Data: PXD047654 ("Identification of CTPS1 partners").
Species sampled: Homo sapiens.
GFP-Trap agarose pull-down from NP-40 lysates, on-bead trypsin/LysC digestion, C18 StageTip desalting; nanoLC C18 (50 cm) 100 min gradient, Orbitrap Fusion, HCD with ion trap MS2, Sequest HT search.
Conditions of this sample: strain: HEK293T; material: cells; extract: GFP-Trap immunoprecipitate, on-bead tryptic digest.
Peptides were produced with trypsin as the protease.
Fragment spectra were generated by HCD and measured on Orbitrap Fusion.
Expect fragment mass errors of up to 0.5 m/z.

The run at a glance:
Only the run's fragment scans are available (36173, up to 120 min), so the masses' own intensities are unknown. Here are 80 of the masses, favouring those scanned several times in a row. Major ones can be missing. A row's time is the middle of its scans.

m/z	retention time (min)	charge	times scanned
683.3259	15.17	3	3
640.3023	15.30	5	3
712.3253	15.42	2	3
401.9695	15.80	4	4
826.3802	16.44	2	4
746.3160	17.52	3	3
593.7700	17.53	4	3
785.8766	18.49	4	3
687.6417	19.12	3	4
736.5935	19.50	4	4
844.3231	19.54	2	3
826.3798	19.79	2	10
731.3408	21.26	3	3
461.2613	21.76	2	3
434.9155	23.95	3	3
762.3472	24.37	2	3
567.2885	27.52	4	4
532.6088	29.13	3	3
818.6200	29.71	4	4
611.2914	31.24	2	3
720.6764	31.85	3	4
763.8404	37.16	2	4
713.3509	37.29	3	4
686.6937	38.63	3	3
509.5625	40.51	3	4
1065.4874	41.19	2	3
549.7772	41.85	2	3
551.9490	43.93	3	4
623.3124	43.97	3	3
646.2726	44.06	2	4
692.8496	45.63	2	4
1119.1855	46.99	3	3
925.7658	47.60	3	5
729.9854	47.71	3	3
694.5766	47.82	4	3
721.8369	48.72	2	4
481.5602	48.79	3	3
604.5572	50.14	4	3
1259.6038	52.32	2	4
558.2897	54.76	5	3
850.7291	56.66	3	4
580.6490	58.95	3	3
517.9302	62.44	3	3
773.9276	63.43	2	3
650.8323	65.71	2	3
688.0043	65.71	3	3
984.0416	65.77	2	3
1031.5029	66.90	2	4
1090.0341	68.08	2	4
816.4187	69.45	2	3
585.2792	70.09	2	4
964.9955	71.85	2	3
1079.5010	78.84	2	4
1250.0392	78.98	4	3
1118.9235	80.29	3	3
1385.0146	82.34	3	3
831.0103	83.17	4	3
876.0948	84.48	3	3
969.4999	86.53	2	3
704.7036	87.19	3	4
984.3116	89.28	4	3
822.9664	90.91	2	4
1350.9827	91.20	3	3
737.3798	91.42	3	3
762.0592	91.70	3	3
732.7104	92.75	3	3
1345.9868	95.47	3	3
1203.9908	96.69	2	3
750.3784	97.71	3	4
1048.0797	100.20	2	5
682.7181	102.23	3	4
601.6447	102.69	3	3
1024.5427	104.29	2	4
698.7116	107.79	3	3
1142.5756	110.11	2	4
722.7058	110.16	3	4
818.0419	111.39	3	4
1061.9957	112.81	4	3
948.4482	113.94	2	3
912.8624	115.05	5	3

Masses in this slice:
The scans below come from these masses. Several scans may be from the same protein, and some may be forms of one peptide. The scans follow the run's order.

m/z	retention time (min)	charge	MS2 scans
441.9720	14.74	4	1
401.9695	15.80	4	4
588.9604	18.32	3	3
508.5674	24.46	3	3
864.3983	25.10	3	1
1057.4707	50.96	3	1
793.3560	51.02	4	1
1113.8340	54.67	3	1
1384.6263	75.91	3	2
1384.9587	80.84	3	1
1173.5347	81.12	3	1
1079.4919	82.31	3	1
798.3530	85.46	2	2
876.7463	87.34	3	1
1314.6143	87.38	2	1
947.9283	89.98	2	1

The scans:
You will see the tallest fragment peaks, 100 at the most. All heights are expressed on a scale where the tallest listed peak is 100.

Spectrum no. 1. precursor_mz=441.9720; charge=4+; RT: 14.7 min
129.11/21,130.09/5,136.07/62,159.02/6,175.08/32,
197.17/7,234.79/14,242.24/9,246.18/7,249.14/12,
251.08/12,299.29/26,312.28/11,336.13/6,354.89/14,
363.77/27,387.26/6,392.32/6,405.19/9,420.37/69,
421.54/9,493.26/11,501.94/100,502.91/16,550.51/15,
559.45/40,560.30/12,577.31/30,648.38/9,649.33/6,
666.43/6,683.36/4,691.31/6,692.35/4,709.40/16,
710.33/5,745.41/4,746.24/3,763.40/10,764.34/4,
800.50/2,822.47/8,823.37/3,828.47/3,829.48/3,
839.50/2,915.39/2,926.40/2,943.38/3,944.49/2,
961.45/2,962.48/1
Candidate: KLYGDADYLEERHR
Confidence: 0.99
Source protein: CTP synthase 1 (CTPS1, P17812)
Peak assignments:
  136.07 imm(Y)
  175.08 y1
  234.79 y3^2
  242.24 b2
  299.29 y4^2
  312.28 y2
  363.77 y5^2
  387.26 b3-H2O
  405.19 b3
  420.37 y6^2
  501.94 y7^2
  550.51 y8-H2O^2
  559.45 y8^2
  577.31 b5
  648.38 b6
  709.40 y5-NH3
  710.33 y5-NH3 13C
  745.41 b7-H2O
  763.40 b7
  764.34 b7 13C
  822.47 y6-NH3
  823.37 y6-NH3 13C
  839.50 y6
  926.40 b8

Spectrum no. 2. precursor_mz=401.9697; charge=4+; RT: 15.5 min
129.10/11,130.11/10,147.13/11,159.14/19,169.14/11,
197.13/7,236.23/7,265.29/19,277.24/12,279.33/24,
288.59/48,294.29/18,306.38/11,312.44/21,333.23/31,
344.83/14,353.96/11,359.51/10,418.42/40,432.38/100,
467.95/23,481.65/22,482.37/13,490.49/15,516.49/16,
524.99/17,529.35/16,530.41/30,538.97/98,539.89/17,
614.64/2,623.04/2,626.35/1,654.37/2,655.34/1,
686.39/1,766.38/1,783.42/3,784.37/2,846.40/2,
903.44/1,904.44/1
Candidate: HRHRFEVNPVWK
Confidence: 0.99
Source protein: CTP synthase 1 (CTPS1, P17812)
Peak assignments:
  129.10 y1-H2O
  147.13 y1
  159.14 imm(W)
  265.29 y4^2
  277.24 b2-NH3
  288.59 b6^3
  294.29 b2 or b4^2
  333.23 y2
  432.38 y3 or b6^2
  529.35 y4
  538.97 b8^2
  846.40 b6-NH3

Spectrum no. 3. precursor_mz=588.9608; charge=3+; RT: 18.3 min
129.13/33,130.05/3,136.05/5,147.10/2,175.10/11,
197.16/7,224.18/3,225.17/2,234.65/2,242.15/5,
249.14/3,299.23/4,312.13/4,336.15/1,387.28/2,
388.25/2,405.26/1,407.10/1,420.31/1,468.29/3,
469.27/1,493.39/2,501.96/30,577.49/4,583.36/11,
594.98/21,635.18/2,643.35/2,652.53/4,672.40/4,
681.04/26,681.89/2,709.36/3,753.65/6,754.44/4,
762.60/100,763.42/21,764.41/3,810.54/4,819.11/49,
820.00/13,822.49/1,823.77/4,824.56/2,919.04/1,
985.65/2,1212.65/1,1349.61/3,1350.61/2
Same neutral mass as scan 1, in a different charge state, but 4 min later. The peaks in common include that scan's b2, b3, y1, y2, y3^2, y4^2 and y7^2.
Candidate: KLYGDADYLEERHR
Confidence: 0.99
Source protein: CTP synthase 1 (CTPS1, P17812)
Peak assignments:
  136.05 imm(Y)
  175.10 y1
  224.18 b2-H2O
  234.65 y3^2
  242.15 b2
  299.23 y4^2
  312.13 y2
  405.26 b3
  468.29 y3
  501.96 y7^2
  583.36 precursor-H2O^3
  594.98 y9^2
  643.35 y10-H2O^2
  652.53 y10^2
  681.04 y11^2
  709.36 y5-NH3
  762.60 y12^2
  819.11 y13^2

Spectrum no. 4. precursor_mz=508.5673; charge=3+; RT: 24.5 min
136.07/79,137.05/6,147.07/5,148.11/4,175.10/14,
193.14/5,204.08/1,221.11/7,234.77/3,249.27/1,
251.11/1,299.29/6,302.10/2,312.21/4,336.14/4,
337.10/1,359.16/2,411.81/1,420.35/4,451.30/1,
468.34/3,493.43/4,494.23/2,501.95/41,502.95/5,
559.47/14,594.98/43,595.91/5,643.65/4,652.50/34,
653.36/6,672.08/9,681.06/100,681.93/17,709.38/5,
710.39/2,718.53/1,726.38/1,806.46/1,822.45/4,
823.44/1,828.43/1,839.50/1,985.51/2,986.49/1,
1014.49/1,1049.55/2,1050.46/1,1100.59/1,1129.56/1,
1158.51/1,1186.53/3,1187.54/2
Compared with scan 1, this peptide measures about 241.18 Da lighter. Shared peaks include scan 1's y1, y2, y3^2, y4^2, y6, y6^2, y7^2 and y8^2. Moved by the same mass: scan 1's b5 to 336.14 (b3 here).
Candidate: YGDADYLEERHR
Confidence: 0.99
Source protein: CTP synthase 1 (CTPS1, P17812)
Peak assignments:
  136.07 imm(Y)
  175.10 y1
  193.14 a2
  221.11 b2
  234.77 y3^2
  299.29 y4^2
  312.21 y2
  336.14 b3
  420.35 y6^2
  468.34 y3
  501.95 y7^2
  559.47 y8^2
  594.98 y9^2
  652.50 y10^2
  672.08 y11-H2O^2
  681.06 y11^2
  709.38 y5-NH3
  710.39 y5-NH3 13C
  822.45 y6-NH3
  823.44 y6-NH3 13C
  839.50 y6

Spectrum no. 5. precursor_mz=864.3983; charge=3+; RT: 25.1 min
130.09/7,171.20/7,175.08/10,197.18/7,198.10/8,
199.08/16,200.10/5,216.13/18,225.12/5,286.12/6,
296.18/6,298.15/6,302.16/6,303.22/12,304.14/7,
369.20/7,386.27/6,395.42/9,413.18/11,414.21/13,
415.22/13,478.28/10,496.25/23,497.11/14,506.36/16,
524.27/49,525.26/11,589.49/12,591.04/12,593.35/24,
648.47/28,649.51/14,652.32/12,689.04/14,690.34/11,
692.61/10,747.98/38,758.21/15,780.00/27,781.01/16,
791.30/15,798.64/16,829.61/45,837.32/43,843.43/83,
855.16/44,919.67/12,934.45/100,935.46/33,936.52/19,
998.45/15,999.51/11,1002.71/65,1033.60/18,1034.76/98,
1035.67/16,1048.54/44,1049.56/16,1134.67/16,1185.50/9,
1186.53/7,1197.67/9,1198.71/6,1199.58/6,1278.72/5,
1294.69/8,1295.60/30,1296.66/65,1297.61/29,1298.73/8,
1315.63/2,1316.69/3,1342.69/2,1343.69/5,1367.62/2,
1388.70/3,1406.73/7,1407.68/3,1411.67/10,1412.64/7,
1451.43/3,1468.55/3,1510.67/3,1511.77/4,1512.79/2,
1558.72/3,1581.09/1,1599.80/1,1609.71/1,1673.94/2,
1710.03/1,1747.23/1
Candidate: PTTSHPVVVDM(ox)PEHNPGQMGGTMR
Confidence: 0.99
Source protein: CTP synthase 1 (CTPS1, P17812)
Peak assignments:
  171.20 a2
  175.08 y1
  199.08 b2
  369.20 b4-H2O
  496.25 a5
  506.36 b5-H2O
  524.27 b5
  525.26 b5 13C
  591.04 b11^2
  593.35 y11^2 or a6
  652.32 y6
  690.34 y19^3
  780.00 y14^2
  798.64 y22^3
  829.61 b15^2
  837.32 y8 or y15^2
  934.45 y9
  935.46 y9 13C
  1033.60 b10
  1034.76 y19^2
  1048.54 y10
  1049.56 y10 13C
  1134.67 b22-H2O^2
  1185.50 y11
  1186.53 y11 13C
  1388.70 b13-H2O
  1406.73 b13
  1407.68 b13 13C
  1411.67 y13
  1412.64 y13 13C
  1558.72 y14
  1673.94 y15

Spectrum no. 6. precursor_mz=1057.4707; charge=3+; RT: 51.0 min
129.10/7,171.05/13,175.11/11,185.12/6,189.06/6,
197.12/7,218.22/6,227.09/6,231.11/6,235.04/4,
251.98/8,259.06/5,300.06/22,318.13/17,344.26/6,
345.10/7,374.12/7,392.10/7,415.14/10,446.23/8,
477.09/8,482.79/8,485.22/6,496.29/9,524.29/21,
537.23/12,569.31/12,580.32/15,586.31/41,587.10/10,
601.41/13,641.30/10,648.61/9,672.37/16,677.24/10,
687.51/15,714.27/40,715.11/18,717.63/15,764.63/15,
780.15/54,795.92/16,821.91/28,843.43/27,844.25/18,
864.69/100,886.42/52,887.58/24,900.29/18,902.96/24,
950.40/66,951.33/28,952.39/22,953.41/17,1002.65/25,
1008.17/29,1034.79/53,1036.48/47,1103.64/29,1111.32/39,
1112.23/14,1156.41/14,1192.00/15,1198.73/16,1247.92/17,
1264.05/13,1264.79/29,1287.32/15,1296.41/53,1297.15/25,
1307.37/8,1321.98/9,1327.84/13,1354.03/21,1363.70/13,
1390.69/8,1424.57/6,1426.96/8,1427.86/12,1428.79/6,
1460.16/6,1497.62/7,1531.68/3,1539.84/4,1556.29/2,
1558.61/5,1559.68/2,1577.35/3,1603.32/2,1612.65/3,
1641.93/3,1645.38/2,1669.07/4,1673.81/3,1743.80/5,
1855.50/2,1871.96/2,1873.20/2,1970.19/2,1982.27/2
Against scan 5, the neutral mass is about 579.22 Da heavier. The peaks in common include that scan's y1, y14, y14^2, y15 and y19^2. Moved by the same mass: that scan's b10 to 1612.65 (b15 here).
Candidate: STEFDPTTSHPVVVDMPEHNPGQMGGTM(ox)R
Confidence: 0.75
Could also be: STEFDPTTSHPVVVDMPEHNPGQM(ox)GGTMR (confidence 0.25)
Source protein: CTP synthase 1 (CTPS1, P17812)
Peak assignments under the best match:
  171.05 b2-H2O
  175.11 y1
  189.06 b2
  300.06 b3-H2O
  318.13 b3
  537.23 y5
  580.32 b5
  677.24 b6
  714.27 y13^2
  780.15 y14^2
  864.69 y24^3
  886.42 y16^2
  902.96 y25^3
  950.40 y9
  951.33 y9 13C
  1034.79 y19^2
  1111.32 b20^2
  1247.92 y23^2
  1287.32 y24-H2O^2
  1296.41 y24^2
  1354.03 y25^2
  1497.62 b14
  1558.61 y14
  1559.68 y14 13C
  1612.65 b15
  1673.81 y15
  1743.80 b16
  1871.96 y17

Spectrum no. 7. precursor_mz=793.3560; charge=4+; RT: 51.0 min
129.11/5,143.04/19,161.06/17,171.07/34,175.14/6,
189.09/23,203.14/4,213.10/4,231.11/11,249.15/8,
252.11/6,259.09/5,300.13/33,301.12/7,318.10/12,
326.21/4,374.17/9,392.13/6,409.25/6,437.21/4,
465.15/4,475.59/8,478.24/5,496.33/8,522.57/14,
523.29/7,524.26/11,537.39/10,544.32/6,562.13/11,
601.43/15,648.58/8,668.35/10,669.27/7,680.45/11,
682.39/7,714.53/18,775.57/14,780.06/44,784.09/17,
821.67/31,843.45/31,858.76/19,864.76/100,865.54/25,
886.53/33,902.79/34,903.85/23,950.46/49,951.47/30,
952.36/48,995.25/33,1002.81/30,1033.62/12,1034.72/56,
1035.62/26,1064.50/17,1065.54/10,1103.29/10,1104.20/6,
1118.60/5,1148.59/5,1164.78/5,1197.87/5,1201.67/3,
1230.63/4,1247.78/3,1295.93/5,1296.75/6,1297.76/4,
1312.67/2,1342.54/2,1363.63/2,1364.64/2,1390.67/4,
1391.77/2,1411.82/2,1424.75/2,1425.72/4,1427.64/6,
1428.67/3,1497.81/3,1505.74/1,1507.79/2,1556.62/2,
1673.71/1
Relative to scan 5, the neutral mass is about 579.22 Da heavier. Shared peaks include scan 5's y1, y14^2, y15 and y19^2.
Candidate: STEFDPTTSHPVVVDMPEHNPGQMGGTM(ox)R
Confidence: 0.75
Could also be: STEFDPTTSHPVVVDMPEHNPGQM(ox)GGTMR (confidence 0.20)
Source protein: CTP synthase 1 (CTPS1, P17812)
Peak assignments under the best match:
  161.06 a2
  171.07 b2-H2O
  175.14 y1
  189.09 b2
  300.13 b3-H2O
  318.10 b3
  437.21 a4
  465.15 b4
  537.39 y5
  562.13 b5-H2O
  668.35 y6
  714.53 y13^2
  780.06 y14^2
  858.76 y24-H2O^3 or y24-NH3^3
  864.76 y24^3
  886.53 y16^2
  902.79 y25^3
  950.46 y9
  951.47 y9 13C
  995.25 y27^3
  1034.72 y19^2
  1064.50 y10
  1065.54 y10 13C
  1103.29 y20^2
  1201.67 y11
  1247.78 y23^2
  1312.67 y12-H2O
  1427.64 y13
  1428.67 y13 13C
  1497.81 b14
  1673.71 y15

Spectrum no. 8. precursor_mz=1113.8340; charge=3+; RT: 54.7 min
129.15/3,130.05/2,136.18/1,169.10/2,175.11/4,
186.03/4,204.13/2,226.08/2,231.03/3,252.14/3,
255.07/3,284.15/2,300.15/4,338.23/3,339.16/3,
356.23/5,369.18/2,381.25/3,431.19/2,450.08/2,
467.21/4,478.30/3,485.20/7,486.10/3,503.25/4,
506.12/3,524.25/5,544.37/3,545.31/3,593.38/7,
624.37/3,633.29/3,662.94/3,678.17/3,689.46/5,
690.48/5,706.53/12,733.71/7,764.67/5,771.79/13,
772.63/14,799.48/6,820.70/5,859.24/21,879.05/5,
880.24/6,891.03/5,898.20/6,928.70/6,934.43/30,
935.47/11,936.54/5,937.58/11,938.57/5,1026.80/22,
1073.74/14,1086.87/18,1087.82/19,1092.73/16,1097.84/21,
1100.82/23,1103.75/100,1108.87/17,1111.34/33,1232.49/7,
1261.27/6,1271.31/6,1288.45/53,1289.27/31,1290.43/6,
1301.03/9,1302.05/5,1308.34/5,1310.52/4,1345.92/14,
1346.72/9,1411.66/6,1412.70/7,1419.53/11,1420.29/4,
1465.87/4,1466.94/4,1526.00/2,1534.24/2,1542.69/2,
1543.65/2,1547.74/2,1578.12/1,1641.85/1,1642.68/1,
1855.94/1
Relative to scan 5, this peptide measures about 748.31 Da heavier. The peaks in common include that scan's y1, y9 and y13.
Candidate: ANSTEFDPTTSHPVVVDMPEHNPGQMGGTMR
Confidence: 0.90
Source protein: CTP synthase 1 (CTPS1, P17812)
Peak assignments:
  169.10 b2-NH3
  175.11 y1
  186.03 b2
  204.13 y3^2
  255.07 b3-H2O
  356.23 b4-H2O
  485.20 b5-H2O
  593.38 y11^2
  633.29 b6-NH3
  706.53 y13^2
  771.79 y14^2
  859.24 y24^3
  879.05 y16^2
  928.70 y17^2
  934.43 y9
  935.47 y9 13C
  1026.80 y19^2
  1288.45 b12 or y24^2
  1345.92 y25^2
  1411.66 y13
  1412.70 y13 13C
  1419.53 y26^2
  1542.69 y14
  1543.65 y14 13C
  1855.94 y17

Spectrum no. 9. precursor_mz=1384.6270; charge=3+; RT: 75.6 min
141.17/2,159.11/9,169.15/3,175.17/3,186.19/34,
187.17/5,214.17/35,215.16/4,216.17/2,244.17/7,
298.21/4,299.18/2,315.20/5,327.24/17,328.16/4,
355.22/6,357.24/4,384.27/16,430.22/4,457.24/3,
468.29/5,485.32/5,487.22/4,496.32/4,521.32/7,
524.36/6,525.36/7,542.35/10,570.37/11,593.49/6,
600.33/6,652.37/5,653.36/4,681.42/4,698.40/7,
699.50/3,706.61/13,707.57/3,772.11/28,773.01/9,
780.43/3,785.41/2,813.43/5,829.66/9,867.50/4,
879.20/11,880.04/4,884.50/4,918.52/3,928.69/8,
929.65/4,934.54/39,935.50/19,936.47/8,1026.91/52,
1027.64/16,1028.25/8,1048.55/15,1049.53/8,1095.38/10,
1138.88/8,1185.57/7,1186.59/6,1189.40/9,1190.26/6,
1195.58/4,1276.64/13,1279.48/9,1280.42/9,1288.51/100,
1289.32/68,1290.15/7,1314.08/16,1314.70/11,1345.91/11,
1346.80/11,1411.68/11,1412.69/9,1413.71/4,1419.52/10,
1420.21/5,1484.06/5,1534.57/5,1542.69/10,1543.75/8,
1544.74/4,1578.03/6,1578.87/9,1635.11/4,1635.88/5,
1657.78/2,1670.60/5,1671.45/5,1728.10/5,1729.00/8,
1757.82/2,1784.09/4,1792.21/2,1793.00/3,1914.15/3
Compared with scan 8, the neutral mass is about 812.38 Da heavier. Shared peaks include scan 8's y13, y13^2, y14, y14^2, y16^2, y17^2, y19^2 and y25^2.
Candidate: NVLGWQDANSTEFDPTTSHPVVVDMPEHNPGQMGGTMR
Confidence: 0.99
Source protein: CTP synthase 1 (CTPS1, P17812)
Peak assignments:
  159.11 imm(W)
  175.17 y1
  186.19 a2
  214.17 b2
  327.24 b3
  384.27 b4
  521.32 y5
  542.35 a5
  570.37 b5
  593.49 y11^2
  652.37 y6
  681.42 b6-NH3
  698.40 b6
  699.50 b6 13C
  706.61 y13^2
  772.11 y14^2
  780.43 y7
  785.41 a7
  813.43 b7
  829.66 y15^2
  867.50 b8-NH3
  879.20 y16^2
  884.50 b8
  928.69 y17^2
  934.54 y9
  935.50 y9 13C
  1026.91 y19^2
  1048.55 y10
  1049.53 y10 13C
  1095.38 y20^2
  1185.57 y11
  1288.51 y24^2
  1314.08 y36^3
  1314.70 y12
  1345.91 y25^2
  1411.68 y13
  1412.69 y13 13C
  1419.52 y26^2 or b26^2
  1542.69 y14
  1543.75 y14 13C
  1757.82 b16-H2O

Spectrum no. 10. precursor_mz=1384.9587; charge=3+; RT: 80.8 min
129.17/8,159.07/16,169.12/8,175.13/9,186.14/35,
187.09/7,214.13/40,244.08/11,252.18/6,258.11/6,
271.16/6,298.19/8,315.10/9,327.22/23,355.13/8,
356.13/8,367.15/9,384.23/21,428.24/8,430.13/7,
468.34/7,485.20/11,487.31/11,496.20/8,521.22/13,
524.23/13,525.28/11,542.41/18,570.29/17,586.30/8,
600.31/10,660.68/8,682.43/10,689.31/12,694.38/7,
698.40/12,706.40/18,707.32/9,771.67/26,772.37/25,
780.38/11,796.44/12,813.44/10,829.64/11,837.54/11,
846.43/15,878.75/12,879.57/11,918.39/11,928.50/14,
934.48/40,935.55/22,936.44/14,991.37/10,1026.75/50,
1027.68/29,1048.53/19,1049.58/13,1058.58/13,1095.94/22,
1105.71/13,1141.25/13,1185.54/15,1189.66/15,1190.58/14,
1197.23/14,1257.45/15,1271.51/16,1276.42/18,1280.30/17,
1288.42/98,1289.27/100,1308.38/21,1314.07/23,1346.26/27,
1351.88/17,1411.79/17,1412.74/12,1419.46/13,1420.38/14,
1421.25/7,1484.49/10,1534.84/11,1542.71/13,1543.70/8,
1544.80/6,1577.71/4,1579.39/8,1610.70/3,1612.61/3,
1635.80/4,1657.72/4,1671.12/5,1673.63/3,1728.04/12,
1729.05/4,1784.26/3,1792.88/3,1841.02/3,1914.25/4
Candidate: not identified

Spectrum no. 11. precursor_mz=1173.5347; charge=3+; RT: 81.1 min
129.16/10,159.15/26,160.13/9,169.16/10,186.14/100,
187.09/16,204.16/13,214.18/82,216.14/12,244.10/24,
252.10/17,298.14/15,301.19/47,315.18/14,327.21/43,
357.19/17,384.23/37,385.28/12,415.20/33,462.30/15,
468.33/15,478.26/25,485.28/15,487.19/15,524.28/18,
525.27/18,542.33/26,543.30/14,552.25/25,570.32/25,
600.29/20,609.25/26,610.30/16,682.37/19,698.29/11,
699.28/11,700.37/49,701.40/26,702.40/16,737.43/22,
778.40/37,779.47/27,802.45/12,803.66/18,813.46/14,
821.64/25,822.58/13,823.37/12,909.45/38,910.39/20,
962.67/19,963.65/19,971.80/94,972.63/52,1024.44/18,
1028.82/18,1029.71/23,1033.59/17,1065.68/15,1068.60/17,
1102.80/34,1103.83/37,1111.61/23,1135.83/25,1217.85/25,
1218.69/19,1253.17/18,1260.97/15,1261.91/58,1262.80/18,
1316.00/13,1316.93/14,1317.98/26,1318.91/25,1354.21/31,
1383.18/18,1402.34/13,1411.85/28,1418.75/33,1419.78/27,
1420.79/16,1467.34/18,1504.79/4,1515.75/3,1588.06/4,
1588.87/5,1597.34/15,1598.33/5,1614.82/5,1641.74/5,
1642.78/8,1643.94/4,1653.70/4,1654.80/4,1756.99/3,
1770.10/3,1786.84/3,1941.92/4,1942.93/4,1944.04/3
Compared with scan 9, this peptide measures about 633.28 Da lighter. Shared peaks include scan 9's b2, b3, b4, b5, b6 and b7. Moved by the same mass: scan 9's y9 to 301.19 (y3 here), y10 to 415.20 (y4 here), y11 to 552.25 (y5 here), y13 to 778.40 (y7 here), y14 to 909.45 (y8 here).
Candidate: NVLGWQDANSTEFDPTTSHPVVVDMPEHNPGQ
Confidence: 0.99
Source protein: CTP synthase 1 (CTPS1, P17812)
Peak assignments:
  129.16 y1-H2O
  159.15 imm(W)
  186.14 a2 or y2-H2O
  204.16 y2
  214.18 b2
  301.19 y3
  327.21 b3
  384.23 b4
  385.28 b4 13C
  415.20 y4
  542.33 a5
  552.25 y5
  570.32 b5
  698.29 b6
  778.40 y7
  813.46 b7
  909.45 y8
  910.39 y8 13C
  962.67 y18-H2O^2
  971.80 y18^2
  1024.44 y9
  1068.60 b10-NH3
  1102.80 y20^2
  1135.83 y31^3
  1217.85 y22^2
  1260.97 y23^2
  1402.34 y26-H2O^2
  1418.75 y13
  1642.78 y15
  1643.94 y15 13C
  1653.70 y30^2
  1941.92 y18
  1942.93 y18 13C

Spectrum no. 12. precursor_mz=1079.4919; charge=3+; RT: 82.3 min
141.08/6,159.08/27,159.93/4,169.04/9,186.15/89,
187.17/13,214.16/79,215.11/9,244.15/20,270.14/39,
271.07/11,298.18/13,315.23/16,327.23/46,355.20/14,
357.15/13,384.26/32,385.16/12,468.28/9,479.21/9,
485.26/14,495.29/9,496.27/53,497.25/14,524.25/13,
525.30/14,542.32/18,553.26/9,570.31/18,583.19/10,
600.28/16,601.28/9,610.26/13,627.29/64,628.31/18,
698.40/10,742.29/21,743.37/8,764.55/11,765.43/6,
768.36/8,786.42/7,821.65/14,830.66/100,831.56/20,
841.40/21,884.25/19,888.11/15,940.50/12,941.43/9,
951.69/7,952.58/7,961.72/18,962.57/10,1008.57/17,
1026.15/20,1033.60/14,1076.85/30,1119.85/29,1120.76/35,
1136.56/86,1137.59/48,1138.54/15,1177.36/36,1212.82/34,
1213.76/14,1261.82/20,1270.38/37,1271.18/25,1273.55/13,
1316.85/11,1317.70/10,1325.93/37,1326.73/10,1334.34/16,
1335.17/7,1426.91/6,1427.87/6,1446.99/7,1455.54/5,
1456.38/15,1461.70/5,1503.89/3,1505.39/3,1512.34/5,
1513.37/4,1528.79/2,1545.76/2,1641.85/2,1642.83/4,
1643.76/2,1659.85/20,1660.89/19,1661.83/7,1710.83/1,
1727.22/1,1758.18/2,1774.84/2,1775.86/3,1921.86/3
Compared with scan 11, the neutral mass is about 282.13 Da lighter. Recurring here: that scan's b2, b3, b4, b5 and b6. Shifted by that mass: scan 11's y5 to 270.14 (y2 here), y7 to 496.27 (y4 here), y8 to 627.29 (y5 here), y9 to 742.29 (y6 here), y13 to 1136.56 (y10 here).
Candidate: NVLGWQDANSTEFDPTTSHPVVVDMPEHN
Confidence: 0.99
Source protein: CTP synthase 1 (CTPS1, P17812)
Peak assignments:
  159.08 imm(W)
  186.15 a2
  214.16 b2
  270.14 y2
  327.23 b3
  384.26 b4
  385.16 b4 13C
  479.21 y4-NH3
  496.27 y4
  497.25 y4 13C
  542.32 a5
  553.26 b5-NH3
  570.31 b5
  610.26 y5-NH3
  627.29 y5
  628.31 y5 13C
  698.40 b6
  742.29 y6
  743.37 y6 13C
  821.65 y15-H2O^2
  830.66 y15^2
  841.40 y7
  888.11 y16^2
  940.50 y8
  941.43 y8 13C
  961.72 y17^2
  1008.57 y27^3
  1026.15 y18^2
  1076.85 y19^2
  1119.85 y20^2
  1136.56 y10
  1137.59 y10 13C
  1177.36 y21^2
  1212.82 y22^2
  1270.38 y23^2
  1273.55 y11
  1334.34 y24^2
  1455.54 y26^2
  1461.70 y13
  1512.34 y27^2
  1642.83 y15-NH3
  1643.76 y15-NH3 13C
  1659.85 y15
  1660.89 y15 13C
  1774.84 y16
  1775.86 b16
  1921.86 y17

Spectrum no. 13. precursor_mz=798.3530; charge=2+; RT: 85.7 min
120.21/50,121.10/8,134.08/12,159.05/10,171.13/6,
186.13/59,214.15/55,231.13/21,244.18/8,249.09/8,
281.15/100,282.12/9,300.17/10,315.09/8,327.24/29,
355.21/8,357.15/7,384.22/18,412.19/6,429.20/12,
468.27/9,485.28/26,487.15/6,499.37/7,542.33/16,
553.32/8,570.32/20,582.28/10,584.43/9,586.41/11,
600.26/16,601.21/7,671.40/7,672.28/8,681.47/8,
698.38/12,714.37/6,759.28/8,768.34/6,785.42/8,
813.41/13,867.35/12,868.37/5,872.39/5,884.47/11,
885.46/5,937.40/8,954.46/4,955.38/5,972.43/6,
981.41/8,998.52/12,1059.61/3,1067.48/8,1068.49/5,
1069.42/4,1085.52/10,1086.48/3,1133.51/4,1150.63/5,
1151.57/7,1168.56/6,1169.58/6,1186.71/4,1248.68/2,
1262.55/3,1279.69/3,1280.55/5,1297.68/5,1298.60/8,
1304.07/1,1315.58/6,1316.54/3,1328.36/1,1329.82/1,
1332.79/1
Relative to scan 12, the neutral mass is about 1640.76 Da lighter. The peaks in common include that scan's b2, b3, b4, b5 and b6. Shifted by that mass: scan 12's y16 to 134.08 (y1 here), y17 to 281.15 (y2 here).
Candidate: NVLGWQDANSTEFD
Confidence: 0.99
Source protein: CTP synthase 1 (CTPS1, P17812)
Peak assignments:
  120.21 imm(F)
  134.08 y1
  159.05 imm(W)
  186.13 a2
  214.15 b2
  281.15 y2
  327.24 b3
  384.22 b4
  542.33 a5
  553.32 b5-NH3
  570.32 b5
  681.47 b6-NH3
  698.38 b6
  785.42 a7
  813.41 b7
  867.35 b8-NH3
  868.37 b8-NH3 13C
  884.47 b8
  885.46 b8 13C
  981.41 b9-NH3
  998.52 b9
  1067.48 b10-H2O
  1085.52 b10
  1086.48 b10 13C
  1168.56 b11-H2O
  1186.71 b11
  1297.68 b12-H2O
  1298.60 b12-NH3
  1315.58 b12
  1316.54 b12 13C

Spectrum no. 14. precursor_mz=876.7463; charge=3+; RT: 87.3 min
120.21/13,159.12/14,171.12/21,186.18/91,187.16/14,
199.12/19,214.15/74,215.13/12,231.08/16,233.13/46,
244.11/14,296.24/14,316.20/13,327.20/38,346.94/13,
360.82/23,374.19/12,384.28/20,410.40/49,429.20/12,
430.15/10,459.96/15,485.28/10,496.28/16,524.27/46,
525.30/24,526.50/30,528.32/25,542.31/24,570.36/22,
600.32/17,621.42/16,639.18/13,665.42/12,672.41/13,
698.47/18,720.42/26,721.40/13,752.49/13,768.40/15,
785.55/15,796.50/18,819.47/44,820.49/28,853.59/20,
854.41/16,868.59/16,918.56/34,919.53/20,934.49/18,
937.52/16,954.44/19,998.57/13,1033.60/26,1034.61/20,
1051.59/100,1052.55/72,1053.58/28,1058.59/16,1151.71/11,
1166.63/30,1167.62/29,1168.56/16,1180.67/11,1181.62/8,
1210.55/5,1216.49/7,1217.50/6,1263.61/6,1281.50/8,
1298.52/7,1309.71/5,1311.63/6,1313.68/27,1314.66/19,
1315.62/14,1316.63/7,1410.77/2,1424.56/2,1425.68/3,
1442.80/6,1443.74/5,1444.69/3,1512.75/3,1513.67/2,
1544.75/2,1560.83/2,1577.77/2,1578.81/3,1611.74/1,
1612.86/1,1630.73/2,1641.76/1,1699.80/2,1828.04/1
Relative to scan 12, this peptide measures about 608.24 Da lighter. The peaks in common include that scan's b2, b3, b4, b5 and b6. Shifted by that mass: scan 12's y7 to 233.13 (y2 here), y10 to 528.32 (y5 here), y11 to 665.42 (y6 here), y13 to 853.59 (y8 here), y15 to 1051.59 (y10 here).
Candidate: NVLGWQDANSTEFDPTTSHPVVVD
Confidence: 0.99
Source protein: CTP synthase 1 (CTPS1, P17812)
Peak assignments:
  120.21 imm(F)
  159.12 imm(W)
  186.18 a2
  214.15 b2
  233.13 y2
  327.20 b3
  384.28 b4
  526.50 y10^2
  528.32 y5
  542.31 a5
  570.36 b5
  665.42 y6
  698.47 b6
  752.49 y7
  796.50 b7-NH3
  853.59 y8
  954.44 y9
  998.57 b9
  1033.60 y10-H2O
  1034.61 y10-H2O 13C
  1051.59 y10
  1052.55 y10 13C
  1151.71 y21^2
  1166.63 y11
  1298.52 b12-NH3
  1313.68 y12
  1314.66 y12 13C
  1425.68 y13-NH3
  1442.80 y13
  1443.74 y13 13C
  1577.77 b14
  1630.73 y15

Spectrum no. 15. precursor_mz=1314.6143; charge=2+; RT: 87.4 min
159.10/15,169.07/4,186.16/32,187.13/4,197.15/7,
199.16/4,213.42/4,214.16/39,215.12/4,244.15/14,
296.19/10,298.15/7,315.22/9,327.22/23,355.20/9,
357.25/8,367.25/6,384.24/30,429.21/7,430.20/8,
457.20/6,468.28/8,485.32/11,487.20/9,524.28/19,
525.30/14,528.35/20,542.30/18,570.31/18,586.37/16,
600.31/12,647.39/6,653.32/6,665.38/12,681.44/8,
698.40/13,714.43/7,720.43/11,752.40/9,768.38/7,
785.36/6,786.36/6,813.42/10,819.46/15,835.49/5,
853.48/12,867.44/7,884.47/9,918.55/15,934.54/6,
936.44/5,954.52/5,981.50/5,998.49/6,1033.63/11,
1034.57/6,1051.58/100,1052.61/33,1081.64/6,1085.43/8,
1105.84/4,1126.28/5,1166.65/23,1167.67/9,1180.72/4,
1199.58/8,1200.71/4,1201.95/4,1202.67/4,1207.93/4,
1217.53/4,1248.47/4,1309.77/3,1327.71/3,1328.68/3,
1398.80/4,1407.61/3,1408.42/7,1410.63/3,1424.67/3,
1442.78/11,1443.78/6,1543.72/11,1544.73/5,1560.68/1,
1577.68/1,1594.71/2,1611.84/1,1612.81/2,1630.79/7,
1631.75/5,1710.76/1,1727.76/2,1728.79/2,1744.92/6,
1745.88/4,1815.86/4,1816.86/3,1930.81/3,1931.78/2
Same neutral mass as scan 14, in a different charge state and at about the same time. Shared peaks include scan 14's y6, y7, y8, y9, y10, y11, y13 and y15.
Candidate: NVLGWQDANSTEFDPTTSHPVVVD
Confidence: 0.99
Source protein: CTP synthase 1 (CTPS1, P17812)
Peak assignments:
  159.10 imm(W)
  186.16 a2
  197.15 b2-NH3
  214.16 b2
  315.22 y3-NH3
  327.22 b3
  367.25 b4-NH3
  384.24 b4
  528.35 y5
  542.30 a5
  570.31 b5
  647.39 y6-H2O
  665.38 y6
  681.44 b6-NH3
  698.40 b6
  752.40 y7
  785.36 a7
  813.42 b7
  835.49 y8-H2O
  853.48 y8
  867.44 b8-NH3
  884.47 b8
  936.44 y9-H2O
  954.52 y9
  981.50 b9-NH3
  998.49 b9
  1033.63 y10-H2O
  1051.58 y10
  1052.61 y10 13C
  1085.43 b10
  1166.65 y11
  1167.67 y11 13C
  1424.67 y13-H2O
  1442.78 y13
  1443.78 y13 13C
  1543.72 y14
  1544.73 y14 13C
  1560.68 b14-NH3
  1577.68 b14
  1612.81 y15-H2O
  1630.79 y15
  1631.75 y15 13C
  1727.76 y16-NH3
  1728.79 y16-NH3 13C
  1744.92 y16
  1745.88 y16 13C
  1815.86 y17
  1816.86 y17 13C
  1930.81 y18
  1931.78 y18 13C

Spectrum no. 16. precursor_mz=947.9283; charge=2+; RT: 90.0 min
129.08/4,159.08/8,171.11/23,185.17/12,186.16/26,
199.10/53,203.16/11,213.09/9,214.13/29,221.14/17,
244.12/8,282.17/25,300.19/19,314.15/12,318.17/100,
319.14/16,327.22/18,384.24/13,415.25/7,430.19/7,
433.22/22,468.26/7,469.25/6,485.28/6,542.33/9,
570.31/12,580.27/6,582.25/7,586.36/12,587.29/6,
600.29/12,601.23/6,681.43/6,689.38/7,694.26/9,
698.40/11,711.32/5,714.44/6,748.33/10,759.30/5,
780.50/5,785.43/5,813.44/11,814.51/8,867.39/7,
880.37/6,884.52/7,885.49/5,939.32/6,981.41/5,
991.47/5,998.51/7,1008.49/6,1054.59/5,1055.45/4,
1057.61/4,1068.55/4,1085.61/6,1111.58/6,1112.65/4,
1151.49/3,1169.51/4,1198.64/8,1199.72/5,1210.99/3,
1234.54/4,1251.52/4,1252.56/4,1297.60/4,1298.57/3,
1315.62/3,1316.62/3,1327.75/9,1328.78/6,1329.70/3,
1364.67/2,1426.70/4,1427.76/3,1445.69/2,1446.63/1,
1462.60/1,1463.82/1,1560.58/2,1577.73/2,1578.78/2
Against scan 13, the neutral mass is about 299.15 Da heavier. Recurring here: scan 13's b4, b5, b6, b7, b8, b9, b10 and b12. Moved by the same mass: that scan's y1 to 433.22 (y4 here), y2 to 580.27 (y5 here).
Candidate: NVLGWQDANSTEFDPTT
Confidence: 0.99
Source protein: CTP synthase 1 (CTPS1, P17812)
Peak assignments:
  159.08 imm(W)
  186.16 a2
  203.16 y2-H2O
  214.13 b2
  221.14 y2
  300.19 y3-H2O
  318.17 y3
  327.22 b3
  384.24 b4
  415.25 y4-H2O
  433.22 y4
  542.33 a5
  570.31 b5
  580.27 y5
  681.43 b6-NH3
  698.40 b6
  785.43 a7
  813.44 b7
  867.39 b8-NH3
  884.52 b8
  885.49 b8 13C
  981.41 b9-NH3
  998.51 b9
  1057.61 a10
  1068.55 b10-NH3
  1085.61 b10
  1169.51 b11-NH3
  1297.60 b12-H2O
  1315.62 b12
  1316.62 b12 13C
  1445.69 b13-NH3
  1446.63 b13-NH3 13C
  1462.60 b13
  1577.73 b14

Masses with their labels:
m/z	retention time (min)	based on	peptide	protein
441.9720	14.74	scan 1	KLYGDADYLEERHR	CTPS1
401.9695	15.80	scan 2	HRHRFEVNPVWK	CTPS1
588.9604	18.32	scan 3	KLYGDADYLEERHR	CTPS1
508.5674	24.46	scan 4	YGDADYLEERHR	CTPS1
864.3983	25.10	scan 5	PTTSHPVVVDM(ox)PEHNPGQMGGTMR	CTPS1
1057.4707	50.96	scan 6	STEFDPTTSHPVVVDMPEHNPGQMGGTM(ox)R (site uncertain)	CTPS1
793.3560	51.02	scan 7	STEFDPTTSHPVVVDMPEHNPGQMGGTM(ox)R (site uncertain)	CTPS1
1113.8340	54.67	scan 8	ANSTEFDPTTSHPVVVDMPEHNPGQMGGTMR	CTPS1
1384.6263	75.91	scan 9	NVLGWQDANSTEFDPTTSHPVVVDMPEHNPGQMGGTMR	CTPS1
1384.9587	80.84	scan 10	unassigned	-
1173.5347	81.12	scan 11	NVLGWQDANSTEFDPTTSHPVVVDMPEHNPGQ	CTPS1
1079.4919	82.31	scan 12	NVLGWQDANSTEFDPTTSHPVVVDMPEHN	CTPS1
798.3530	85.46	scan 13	NVLGWQDANSTEFD	CTPS1
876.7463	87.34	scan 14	NVLGWQDANSTEFDPTTSHPVVVD	CTPS1
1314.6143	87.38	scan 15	NVLGWQDANSTEFDPTTSHPVVVD	CTPS1
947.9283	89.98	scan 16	NVLGWQDANSTEFDPTT	CTPS1

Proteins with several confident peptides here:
- Scans 1, 2, 3, 4, 5, 6, 7, 8, 9, 11, 12, 13, 14, 15 and 16: 12 peptides of CTP synthase 1 (CTPS1, P17812). These scans cover residues 412-449 and 466-489 of its 591 residues.